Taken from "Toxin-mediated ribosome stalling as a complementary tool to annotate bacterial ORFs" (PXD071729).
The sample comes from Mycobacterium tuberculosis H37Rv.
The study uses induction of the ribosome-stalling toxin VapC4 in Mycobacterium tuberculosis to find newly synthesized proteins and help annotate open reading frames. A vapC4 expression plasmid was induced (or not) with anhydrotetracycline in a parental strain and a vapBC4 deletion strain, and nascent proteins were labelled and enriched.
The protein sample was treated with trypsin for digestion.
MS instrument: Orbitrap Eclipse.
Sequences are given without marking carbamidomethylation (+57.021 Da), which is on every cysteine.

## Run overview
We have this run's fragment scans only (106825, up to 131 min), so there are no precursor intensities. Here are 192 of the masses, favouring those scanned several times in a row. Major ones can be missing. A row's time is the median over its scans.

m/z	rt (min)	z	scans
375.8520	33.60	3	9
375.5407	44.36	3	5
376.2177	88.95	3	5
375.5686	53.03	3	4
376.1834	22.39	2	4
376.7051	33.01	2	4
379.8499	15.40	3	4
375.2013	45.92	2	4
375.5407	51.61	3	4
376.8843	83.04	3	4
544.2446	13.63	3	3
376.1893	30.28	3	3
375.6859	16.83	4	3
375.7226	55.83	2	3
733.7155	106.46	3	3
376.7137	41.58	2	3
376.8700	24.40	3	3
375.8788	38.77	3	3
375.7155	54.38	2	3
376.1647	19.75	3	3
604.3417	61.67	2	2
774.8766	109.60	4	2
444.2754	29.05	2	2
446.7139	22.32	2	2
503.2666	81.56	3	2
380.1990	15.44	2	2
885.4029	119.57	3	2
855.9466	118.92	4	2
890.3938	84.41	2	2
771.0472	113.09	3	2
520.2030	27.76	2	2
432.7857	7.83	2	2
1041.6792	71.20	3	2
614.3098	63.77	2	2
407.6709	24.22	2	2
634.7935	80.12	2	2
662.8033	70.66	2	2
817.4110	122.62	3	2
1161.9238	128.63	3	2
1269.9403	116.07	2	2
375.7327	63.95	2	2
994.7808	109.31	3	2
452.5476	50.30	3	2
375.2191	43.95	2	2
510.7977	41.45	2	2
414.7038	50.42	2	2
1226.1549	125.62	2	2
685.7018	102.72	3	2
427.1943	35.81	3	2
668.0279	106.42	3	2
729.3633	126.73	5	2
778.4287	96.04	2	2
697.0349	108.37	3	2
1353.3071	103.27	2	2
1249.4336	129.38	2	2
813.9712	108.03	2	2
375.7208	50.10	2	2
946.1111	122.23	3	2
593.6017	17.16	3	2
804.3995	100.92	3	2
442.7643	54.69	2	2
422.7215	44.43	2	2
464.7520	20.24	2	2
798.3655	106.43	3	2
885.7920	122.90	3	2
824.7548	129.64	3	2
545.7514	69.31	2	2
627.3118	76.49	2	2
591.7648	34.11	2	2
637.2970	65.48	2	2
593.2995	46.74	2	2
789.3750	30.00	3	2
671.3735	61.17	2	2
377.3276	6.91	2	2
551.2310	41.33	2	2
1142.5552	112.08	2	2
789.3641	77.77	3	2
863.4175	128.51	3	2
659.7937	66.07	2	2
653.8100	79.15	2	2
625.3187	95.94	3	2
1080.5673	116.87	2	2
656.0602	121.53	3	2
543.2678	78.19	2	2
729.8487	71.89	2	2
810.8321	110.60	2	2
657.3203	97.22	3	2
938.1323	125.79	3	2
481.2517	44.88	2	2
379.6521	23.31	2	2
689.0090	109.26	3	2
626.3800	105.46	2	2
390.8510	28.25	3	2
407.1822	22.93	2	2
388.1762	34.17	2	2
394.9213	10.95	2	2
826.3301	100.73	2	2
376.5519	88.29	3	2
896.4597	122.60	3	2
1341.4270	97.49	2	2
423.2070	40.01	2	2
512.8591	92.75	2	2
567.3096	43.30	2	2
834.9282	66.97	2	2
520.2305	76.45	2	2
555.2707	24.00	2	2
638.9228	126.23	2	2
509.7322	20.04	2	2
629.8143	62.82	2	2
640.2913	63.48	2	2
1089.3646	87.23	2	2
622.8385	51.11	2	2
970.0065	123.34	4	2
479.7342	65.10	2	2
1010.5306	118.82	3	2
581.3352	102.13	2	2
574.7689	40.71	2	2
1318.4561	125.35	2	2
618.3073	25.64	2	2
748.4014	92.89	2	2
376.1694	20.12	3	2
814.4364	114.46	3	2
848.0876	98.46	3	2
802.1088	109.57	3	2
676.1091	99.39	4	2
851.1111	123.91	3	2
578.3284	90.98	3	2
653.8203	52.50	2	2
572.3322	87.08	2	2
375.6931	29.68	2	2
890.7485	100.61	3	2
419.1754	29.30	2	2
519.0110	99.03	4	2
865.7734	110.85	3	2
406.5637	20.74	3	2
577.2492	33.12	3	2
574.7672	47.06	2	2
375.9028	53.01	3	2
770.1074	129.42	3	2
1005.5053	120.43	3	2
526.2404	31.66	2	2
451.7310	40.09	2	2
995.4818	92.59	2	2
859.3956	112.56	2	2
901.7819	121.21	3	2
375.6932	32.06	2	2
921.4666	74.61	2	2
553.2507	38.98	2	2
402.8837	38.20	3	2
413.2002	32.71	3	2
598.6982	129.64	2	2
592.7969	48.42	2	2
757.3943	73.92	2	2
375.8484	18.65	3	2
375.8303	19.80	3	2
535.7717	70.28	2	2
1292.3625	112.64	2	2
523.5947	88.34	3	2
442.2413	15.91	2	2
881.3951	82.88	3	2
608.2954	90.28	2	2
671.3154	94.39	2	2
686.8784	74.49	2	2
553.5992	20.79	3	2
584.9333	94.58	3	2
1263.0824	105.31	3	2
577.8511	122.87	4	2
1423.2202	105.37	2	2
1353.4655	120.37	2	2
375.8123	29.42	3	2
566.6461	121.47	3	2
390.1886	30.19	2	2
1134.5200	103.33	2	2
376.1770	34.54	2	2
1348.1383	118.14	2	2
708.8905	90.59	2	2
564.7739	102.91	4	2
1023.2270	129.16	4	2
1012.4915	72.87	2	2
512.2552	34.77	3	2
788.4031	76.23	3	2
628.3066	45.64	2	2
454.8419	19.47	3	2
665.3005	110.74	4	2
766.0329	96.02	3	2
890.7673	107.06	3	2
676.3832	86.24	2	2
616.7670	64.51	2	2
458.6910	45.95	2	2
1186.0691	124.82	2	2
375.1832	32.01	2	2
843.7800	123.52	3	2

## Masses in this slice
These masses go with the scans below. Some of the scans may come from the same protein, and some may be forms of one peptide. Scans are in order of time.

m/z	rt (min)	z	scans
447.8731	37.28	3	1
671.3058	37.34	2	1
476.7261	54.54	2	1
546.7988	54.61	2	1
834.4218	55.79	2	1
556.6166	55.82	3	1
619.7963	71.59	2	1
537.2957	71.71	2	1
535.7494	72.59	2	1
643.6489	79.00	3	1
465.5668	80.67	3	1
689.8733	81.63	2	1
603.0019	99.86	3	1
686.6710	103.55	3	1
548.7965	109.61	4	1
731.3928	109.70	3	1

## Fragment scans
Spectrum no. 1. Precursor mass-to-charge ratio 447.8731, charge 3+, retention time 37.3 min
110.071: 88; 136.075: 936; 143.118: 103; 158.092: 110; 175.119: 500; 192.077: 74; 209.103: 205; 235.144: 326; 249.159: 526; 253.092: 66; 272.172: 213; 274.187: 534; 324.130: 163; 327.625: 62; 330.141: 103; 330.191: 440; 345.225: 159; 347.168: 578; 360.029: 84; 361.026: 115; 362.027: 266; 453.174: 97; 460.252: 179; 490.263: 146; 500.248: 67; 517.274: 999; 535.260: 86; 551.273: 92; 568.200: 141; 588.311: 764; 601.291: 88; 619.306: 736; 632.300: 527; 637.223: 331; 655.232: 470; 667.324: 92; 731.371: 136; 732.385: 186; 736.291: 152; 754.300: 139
Best hit: AHDEDSVAGIGDR (99%)
Source protein: Small ribosomal subunit protein uS17 (rpsQ, P9WH51)
Fragment ions:
  517.274 y5+
  588.311 y6+
  347.168 y3+
  175.119 y1+
  655.232 b6+
  637.223 b6-H2O+
  209.103 b2+
  460.252 y4+
  324.130 b3+
  736.291 b7-H2O+
  568.200 b5+
  754.300 b7+
  158.092 y1-NH3+
  330.141 y3-NH3+
  453.174 b4+
  110.071 H immonium
  500.248 y5-NH3+
  253.092 internal HD

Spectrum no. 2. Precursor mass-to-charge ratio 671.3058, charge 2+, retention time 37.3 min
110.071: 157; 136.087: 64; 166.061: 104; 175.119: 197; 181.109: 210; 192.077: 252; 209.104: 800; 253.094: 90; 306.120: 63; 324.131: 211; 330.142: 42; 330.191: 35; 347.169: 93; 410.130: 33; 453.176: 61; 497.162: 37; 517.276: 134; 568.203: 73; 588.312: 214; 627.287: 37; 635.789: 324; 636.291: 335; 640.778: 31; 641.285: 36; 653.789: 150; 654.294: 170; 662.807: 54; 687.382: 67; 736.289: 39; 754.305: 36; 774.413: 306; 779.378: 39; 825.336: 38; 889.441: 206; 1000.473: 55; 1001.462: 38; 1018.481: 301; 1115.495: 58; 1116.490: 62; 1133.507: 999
Same neutral mass as scan 1, in a different charge state and at about the same time. Shared peaks include scan 1's b3+, b4+, b5+, b7+, y1+, y3+, y5+ and y6+.
Best hit: AHDEDSVAGIGDR (99%)
Source protein: Small ribosomal subunit protein uS17 (rpsQ, P9WH51)
Fragment ions:
  1133.507 y11+
  209.104 b2+
  636.291 y12++ M+1
  635.789 y12++
  774.413 y8+
  1018.481 y10+
  588.312 y6+
  324.131 b3+
  181.109 a2+
  889.441 y9+
  175.119 y1+
  110.071 H immonium
  517.276 y5+
  347.169 y3+
  253.094 internal HD
  568.203 b5+
  687.382 y7+
  306.120 b3-H2O+
  1116.490 y11-NH3+
  453.176 b4+
  1115.495 y11-H2O+
  1000.473 y10-H2O+
  330.142 y3-NH3+
  736.289 b7-H2O+
  825.336 b8+
  1001.462 y10-NH3+
  497.162 internal HDED
  754.305 b7+

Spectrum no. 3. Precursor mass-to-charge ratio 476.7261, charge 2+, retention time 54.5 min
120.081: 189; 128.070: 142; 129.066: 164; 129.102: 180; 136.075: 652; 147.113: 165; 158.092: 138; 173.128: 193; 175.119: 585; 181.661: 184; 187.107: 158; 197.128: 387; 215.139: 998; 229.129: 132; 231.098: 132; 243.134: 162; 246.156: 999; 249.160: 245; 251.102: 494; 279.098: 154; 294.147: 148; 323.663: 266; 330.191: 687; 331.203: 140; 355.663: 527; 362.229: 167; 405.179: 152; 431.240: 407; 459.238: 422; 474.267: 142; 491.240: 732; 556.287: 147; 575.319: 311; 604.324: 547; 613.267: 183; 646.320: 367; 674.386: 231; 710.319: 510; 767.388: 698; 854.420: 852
Best hit: EIPW[+3.9949]EM[+15.9949]K (90%)
Source protein: Acetoacetate decarboxylase (Rv3519, O53564)
Fragment ions:
  215.139 a2+
  355.663 y5++
  710.319 y5+
  646.320 y5-CH4SO+
  323.663 y5-CH4SO++
  613.267 y4+
  129.102 y1-H2O+
  147.113 y1+
  243.134 b2+
  405.179 y3-H2O+
  294.147 y2+

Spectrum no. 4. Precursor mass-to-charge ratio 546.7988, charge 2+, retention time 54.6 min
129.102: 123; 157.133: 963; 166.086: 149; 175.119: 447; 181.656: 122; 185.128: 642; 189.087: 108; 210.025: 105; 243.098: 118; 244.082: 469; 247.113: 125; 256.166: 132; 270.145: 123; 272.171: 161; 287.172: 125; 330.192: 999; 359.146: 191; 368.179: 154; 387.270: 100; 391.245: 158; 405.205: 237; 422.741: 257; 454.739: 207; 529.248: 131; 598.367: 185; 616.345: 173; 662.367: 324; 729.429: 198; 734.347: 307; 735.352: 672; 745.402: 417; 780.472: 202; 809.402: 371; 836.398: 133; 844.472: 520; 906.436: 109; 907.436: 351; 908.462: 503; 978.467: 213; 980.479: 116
Best hit: AIVM[+15.9949]QM[+15.9949]LVR (99%)
Source protein: Acetoacetate decarboxylase (Rv3519, O53564)
Fragment ions:
  157.133 a2+
  185.128 b2+
  844.472 y7-CH4SO+
  908.462 y7+
  175.119 y1+
  745.402 y6-CH4SO+
  809.402 y6+
  662.367 y5+
  422.741 y7-CH4SO++
  405.205 y6++
  454.739 y7++
  598.367 y5-CH4SO+
  387.270 y3+

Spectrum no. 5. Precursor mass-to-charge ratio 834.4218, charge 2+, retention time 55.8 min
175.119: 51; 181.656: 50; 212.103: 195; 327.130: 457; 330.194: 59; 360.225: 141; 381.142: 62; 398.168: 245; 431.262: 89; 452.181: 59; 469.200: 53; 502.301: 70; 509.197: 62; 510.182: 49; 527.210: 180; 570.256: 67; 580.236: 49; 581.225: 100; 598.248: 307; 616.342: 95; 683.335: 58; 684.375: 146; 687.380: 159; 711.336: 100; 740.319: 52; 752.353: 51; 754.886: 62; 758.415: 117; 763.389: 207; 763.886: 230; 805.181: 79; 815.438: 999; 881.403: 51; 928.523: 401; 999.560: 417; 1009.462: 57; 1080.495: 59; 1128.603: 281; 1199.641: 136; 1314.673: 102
Best hit: AAPNDAEAIGAANAANVK (99%)
Source protein: Small ribosomal subunit protein uS17 (rpsQ, P9WH51)
Fragment ions:
  815.438 y9+
  327.130 internal PND
  999.560 y11+
  928.523 y10+
  598.248 internal PNDAEA
  1128.603 y12+
  398.168 internal APND
  763.886 y16++ M+1
  763.389 y16++
  212.103 internal PN
  527.210 internal PNDAE
  687.380 y7+
  360.225 y3+
  1199.641 y13+
  758.415 y8+
  1314.673 y14+
  616.342 y6+
  431.262 y4+
  502.301 y5+
  452.181 b5-NH3+
  740.319 b8+

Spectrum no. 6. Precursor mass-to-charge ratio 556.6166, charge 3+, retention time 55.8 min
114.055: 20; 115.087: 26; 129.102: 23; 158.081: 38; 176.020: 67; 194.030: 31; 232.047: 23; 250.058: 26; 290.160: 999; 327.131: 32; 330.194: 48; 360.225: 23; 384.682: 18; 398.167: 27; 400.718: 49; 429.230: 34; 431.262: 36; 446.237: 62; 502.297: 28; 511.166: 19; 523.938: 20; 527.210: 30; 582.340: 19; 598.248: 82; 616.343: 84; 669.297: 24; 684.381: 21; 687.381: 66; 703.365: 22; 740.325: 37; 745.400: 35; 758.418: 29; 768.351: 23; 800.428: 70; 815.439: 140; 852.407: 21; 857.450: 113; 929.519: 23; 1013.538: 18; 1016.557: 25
The same neutral mass as scan 5, at another charge and at about the same time. Shared peaks include that scan's b8+, y3+, y4+, y5+, y6+, y7+, y8+ and y9+.
Best hit: AAPNDAEAIGAANAANVK (99%)
Source protein: Small ribosomal subunit protein uS17 (rpsQ, P9WH51)
Fragment ions:
  815.439 y9+
  616.343 y6+
  687.381 y7+
  740.325 b8+
  431.262 y4+
  758.418 y8+
  502.297 y5+
  115.087 a2+
  129.102 y1-H2O+
  360.225 y3+

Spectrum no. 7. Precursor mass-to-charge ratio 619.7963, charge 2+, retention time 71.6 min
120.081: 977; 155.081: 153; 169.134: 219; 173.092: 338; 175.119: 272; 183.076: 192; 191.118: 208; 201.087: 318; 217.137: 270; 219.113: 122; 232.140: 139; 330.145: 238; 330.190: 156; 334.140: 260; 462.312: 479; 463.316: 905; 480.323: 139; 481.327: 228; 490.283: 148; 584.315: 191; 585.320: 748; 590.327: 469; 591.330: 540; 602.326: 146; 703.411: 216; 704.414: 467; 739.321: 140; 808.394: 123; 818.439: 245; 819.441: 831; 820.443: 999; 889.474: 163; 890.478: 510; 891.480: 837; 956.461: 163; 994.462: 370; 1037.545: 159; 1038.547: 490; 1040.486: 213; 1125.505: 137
Best hit: IMADFNVTDGR (99%)
Source protein: Acetoacetate decarboxylase (Rv3519, O53564)
Fragment ions:
  120.081 F immonium
  994.462 y9+
  175.119 y1+
  217.137 a2+
  232.140 y2+
  1125.505 y10+
  808.394 y7+
Probably mixed in: EAFADITNTVR (2+), giving b2+ 201.087, y5+ 590.327, y6+ 703.411, y7+ 818.439, y8+ 889.474

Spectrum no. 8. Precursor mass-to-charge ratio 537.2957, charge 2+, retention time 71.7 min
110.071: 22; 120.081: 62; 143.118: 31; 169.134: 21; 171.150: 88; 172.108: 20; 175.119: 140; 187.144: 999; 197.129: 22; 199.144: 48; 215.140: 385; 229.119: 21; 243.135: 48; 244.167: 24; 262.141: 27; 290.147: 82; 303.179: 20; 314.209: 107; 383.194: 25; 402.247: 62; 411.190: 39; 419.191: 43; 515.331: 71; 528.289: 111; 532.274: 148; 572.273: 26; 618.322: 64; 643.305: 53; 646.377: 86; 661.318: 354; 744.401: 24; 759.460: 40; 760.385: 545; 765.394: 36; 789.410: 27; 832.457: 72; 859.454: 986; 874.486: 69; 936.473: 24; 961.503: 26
Best hit: TIVVELEDR (99%)
Source protein: Small ribosomal subunit protein uS17 (rpsQ, P9WH51)
Fragment ions:
  187.144 a2+
  859.454 y7+
  760.385 y6+
  215.140 b2+
  661.318 y5+
  532.274 y4+
  175.119 y1+
  528.289 parent-H2O++
  314.209 b3+
  171.150 internal VV-CO
  290.147 y2+
  643.305 y5-H2O+
  243.135 internal EL
  199.144 internal VV
  419.191 y3+
  197.129 b2-H2O+
  229.119 internal VE

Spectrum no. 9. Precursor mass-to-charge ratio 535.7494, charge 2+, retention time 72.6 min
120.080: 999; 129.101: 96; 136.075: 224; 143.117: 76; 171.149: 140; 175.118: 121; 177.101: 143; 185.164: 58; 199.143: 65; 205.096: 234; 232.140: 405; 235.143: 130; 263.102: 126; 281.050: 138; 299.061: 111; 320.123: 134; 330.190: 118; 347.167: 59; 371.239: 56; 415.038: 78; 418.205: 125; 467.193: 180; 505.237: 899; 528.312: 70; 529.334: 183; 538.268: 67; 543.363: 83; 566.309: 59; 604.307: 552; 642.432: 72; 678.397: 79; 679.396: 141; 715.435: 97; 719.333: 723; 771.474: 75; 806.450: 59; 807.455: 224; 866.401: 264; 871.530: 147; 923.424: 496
Best hit: FGFDVSADGR (99%)
Source protein: Acetoacetate decarboxylase (Rv3519, O53564)
Fragment ions:
  120.080 F immonium
  505.237 y5+
  719.333 y7+
  604.307 y6+
  923.424 y9+
  232.140 y2+
  866.401 y8+
  205.096 b2+
  467.193 b4+
  177.101 a2+
  320.123 internal GFD
  263.102 internal FD
  418.205 y4+
  175.118 y1+
  347.167 y3+

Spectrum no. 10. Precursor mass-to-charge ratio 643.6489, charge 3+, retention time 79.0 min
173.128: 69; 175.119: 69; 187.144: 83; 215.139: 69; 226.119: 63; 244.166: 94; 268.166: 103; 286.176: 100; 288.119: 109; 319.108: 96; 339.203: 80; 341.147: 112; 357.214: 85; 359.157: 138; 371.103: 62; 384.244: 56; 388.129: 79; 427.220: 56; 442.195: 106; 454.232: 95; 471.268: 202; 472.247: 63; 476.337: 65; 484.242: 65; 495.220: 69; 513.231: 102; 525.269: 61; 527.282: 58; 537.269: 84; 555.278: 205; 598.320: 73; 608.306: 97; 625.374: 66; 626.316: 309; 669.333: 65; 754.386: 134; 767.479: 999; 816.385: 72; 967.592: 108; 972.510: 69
Best hit: TANLHSAM[+15.9949]FSVPADPAQR (90%)
Source protein: Acetoacetate decarboxylase (Rv3519, O53564)
Fragment ions:
  471.268 y4+
  754.386 y7+
  175.119 y1+

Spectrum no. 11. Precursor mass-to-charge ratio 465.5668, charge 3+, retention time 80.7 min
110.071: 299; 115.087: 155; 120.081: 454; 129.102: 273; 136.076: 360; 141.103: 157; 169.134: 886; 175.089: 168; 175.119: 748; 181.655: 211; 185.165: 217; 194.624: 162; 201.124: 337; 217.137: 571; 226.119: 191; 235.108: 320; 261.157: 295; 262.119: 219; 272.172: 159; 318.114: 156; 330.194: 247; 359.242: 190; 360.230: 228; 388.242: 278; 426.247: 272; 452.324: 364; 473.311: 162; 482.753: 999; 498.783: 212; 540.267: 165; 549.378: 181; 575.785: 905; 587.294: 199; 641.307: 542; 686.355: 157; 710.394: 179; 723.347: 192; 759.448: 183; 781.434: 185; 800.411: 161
Best hit: IMADFNVTDGRR (99%)
Source protein: Acetoacetate decarboxylase (Rv3519, O53564)
Fragment ions:
  482.753 y8++
  575.785 y10++
  175.119 y1+
  217.137 a2+
  641.307 y11++
  120.081 F immonium
  201.124 internal VT
  388.242 y3+
  262.119 internal FN
  587.294 y5-NH3+
  540.267 y9++
  194.624 y3++
  800.411 y7-NH3+
  686.355 y6-NH3+
  318.114 internal MAD

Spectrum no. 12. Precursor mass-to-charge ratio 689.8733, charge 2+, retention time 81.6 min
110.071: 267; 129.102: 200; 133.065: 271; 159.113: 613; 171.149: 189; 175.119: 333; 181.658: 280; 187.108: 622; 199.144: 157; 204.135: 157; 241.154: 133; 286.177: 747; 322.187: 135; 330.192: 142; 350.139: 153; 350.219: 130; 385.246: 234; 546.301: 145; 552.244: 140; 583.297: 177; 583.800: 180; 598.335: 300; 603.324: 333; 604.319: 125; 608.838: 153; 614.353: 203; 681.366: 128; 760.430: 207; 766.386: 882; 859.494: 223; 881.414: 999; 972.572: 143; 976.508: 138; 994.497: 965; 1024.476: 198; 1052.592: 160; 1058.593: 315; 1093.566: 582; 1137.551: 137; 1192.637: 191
Best hit: SVVVLDYGSGNLR (99%)
Source protein: Imidazole glycerol phosphate synthase subunit HisH (hisH, P9WMM1)
Fragment ions:
  881.414 y8+
  994.497 y9+
  766.386 y7+
  286.177 b3+
  187.108 b2+
  159.113 a2+
  1093.566 y10+
  175.119 y1+
  603.324 y6+
  385.246 b4+
  1192.637 y11+
  171.149 internal VV-CO
  199.144 internal VV
  546.301 y5+

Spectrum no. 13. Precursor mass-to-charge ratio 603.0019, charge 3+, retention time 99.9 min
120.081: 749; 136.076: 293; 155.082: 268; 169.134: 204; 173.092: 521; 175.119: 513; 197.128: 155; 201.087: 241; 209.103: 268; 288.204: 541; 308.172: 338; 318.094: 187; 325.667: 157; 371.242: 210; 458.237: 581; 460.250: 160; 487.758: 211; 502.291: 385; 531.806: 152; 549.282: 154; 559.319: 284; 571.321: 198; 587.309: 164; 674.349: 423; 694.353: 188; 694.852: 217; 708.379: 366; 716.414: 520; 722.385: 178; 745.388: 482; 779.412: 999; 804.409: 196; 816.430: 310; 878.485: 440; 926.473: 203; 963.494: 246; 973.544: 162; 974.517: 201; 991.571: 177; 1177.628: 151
Best hit: PVSQHTIAGTVLTMPVR (90%)
Source protein: Acetoacetate decarboxylase (Rv3519, O53564)
Fragment ions:
  716.414 y6+
  175.119 y1+
  816.430 b8-H2O+
  487.758 b10-H2O++
  371.242 y3+
  169.134 a2+
  974.517 b10-H2O+
  973.544 y9+
  325.667 b6++
  197.128 b2+
  549.282 b5+
Probably mixed in: AESDDLDALVAHLPADR (3+), giving b2+ 201.087, y4+ 458.237, y5+ 571.321, y6+ 708.379, y7+ 779.412, y8+ 878.485, y9+ 991.571, y11+ 1177.628

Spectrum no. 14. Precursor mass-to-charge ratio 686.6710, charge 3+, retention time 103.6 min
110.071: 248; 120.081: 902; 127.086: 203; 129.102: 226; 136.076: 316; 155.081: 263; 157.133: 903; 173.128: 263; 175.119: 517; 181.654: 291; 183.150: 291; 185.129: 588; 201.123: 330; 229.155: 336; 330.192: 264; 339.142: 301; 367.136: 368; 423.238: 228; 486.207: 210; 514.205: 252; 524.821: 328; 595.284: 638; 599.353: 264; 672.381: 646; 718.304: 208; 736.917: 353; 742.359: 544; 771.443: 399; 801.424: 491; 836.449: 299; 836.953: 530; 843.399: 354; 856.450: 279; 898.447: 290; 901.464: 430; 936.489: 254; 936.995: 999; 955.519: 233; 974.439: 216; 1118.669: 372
Best hit: ALLSQSAANVEMTFGDGHPI (90%)
Source protein: Acetoacetate decarboxylase (Rv3519, O53564)
Fragment ions:
  157.133 a2+
  120.081 F immonium
  595.284 y6+
  185.129 b2+
  742.359 y7+
  367.136 internal GDGH
  843.399 y8+
  229.155 y2+
  856.450 b9+
  110.071 H immonium
  955.519 b10+
  423.238 y4+
  974.439 y9+

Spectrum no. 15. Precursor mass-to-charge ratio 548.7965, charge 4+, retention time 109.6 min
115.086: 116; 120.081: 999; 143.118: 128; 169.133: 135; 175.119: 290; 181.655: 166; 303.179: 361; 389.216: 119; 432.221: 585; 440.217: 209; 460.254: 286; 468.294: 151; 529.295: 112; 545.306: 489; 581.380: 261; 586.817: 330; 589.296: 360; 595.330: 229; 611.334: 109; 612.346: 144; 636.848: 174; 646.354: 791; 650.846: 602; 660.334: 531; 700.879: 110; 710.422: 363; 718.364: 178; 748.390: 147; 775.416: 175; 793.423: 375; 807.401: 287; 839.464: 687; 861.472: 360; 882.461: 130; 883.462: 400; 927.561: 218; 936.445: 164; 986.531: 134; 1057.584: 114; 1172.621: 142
Best hit: AAAFIHHLPVDQVFTLEAGR (99%)
Source protein: Acetoacetate decarboxylase (Rv3519, O53564)
Fragment ions:
  120.081 F immonium
  646.354 y6+
  650.846 b12++
  432.221 y4+
  545.306 y5+
  793.423 y7+
  303.179 y3+
  861.472 b8+
  586.817 b11++
  175.119 y1+
  440.217 internal PVDQ
  775.416 y7-H2O+
  748.390 b7+
  1172.621 b11+
  115.086 a2+
  611.334 b6+
Probably mixed in: RIPTLEEFAEAVDR (3+), giving y3+ 389.216, y4+ 460.254, b4+ 468.294, b5+ 581.380, y5+ 589.296, y6+ 660.334, b6+ 710.422, y7+ 807.401, b7+ 839.464, y8+ 936.445, b8+ 986.531

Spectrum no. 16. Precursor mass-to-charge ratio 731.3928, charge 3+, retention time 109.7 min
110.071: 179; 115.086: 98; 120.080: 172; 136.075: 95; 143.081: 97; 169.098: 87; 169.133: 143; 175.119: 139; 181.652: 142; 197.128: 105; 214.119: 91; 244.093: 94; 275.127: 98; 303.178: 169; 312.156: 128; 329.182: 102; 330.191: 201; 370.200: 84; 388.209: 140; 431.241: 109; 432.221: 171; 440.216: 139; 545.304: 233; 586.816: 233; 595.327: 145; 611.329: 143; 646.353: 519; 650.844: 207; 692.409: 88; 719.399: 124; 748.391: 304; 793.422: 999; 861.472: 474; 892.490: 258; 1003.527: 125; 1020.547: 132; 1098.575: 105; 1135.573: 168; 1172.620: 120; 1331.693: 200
The same neutral mass as scan 15, at another charge and at about the same time. The peaks in common include that scan's b11++, b12++, y1+, y3+, y4+, y5+, y6+ and y7+.
Best hit: AAAFIHHLPVDQVFTLEAGR (99%)
Source protein: Acetoacetate decarboxylase (Rv3519, O53564)
Fragment ions:
  793.422 y7+
  646.353 y6+
  861.472 b8+
  748.391 b7+
  892.490 y8+
  586.816 b11++
  545.304 y5+
  650.844 b12++
  1331.693 y12+
  110.071 H immonium
  120.080 F immonium
  432.221 y4+
  303.178 y3+
  1135.573 y10+
  611.329 b6+
  169.133 internal PV-CO
  388.209 y7-H2O++
  175.119 y1+
  440.216 internal PVDQ
  1020.547 y9+
  312.156 internal PVD
  1003.527 y9-NH3+
  1172.620 b11+
  431.241 b8++
  197.128 internal PV
  275.127 internal HH
  115.086 a2+
  143.081 b2+
  244.093 internal DQ
  214.119 b3+

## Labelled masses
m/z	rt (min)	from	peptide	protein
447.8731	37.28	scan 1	AHDEDSVAGIGDR	rpsQ
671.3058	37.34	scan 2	AHDEDSVAGIGDR	rpsQ
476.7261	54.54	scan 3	EIPW[+3.9949]EM[+15.9949]K	Acetoacetate decarboxylase (O53564)
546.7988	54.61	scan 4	AIVM[+15.9949]QM[+15.9949]LVR	Acetoacetate decarboxylase (O53564)
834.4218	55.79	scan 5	AAPNDAEAIGAANAANVK	rpsQ
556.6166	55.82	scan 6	AAPNDAEAIGAANAANVK	rpsQ
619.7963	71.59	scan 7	IMADFNVTDGR	Acetoacetate decarboxylase (O53564)
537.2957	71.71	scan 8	TIVVELEDR	rpsQ
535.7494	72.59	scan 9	FGFDVSADGR	Acetoacetate decarboxylase (O53564)
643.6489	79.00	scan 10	TANLHSAM[+15.9949]FSVPADPAQR	Acetoacetate decarboxylase (O53564)
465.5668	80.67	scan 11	IMADFNVTDGRR	Acetoacetate decarboxylase (O53564)
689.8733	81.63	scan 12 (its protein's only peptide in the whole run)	SVVVLDYGSGNLR	hisH (rests on one peptide)
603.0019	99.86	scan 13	PVSQHTIAGTVLTMPVR	Acetoacetate decarboxylase (O53564)
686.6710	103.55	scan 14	ALLSQSAANVEMTFGDGHPI	Acetoacetate decarboxylase (O53564)
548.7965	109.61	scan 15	AAAFIHHLPVDQVFTLEAGR	Acetoacetate decarboxylase (O53564)
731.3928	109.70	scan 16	AAAFIHHLPVDQVFTLEAGR	Acetoacetate decarboxylase (O53564)

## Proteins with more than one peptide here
- Scans 1, 2, 5, 6 and 8: 3 peptides of Small ribosomal subunit protein uS17 (rpsQ, P9WH51). These scans cover residues 25-42, 72-80 and 98-110 of its 135 residues.
- Scans 3, 4, 7, 9, 10, 11, 13, 14, 15 and 16: 9 peptides of Acetoacetate decarboxylase (Rv3519, O53564). These scans cover residues 2-18, 21-38, 55-63, 97-116, 124-145, 178-184 and 217-236 of its 236 residues.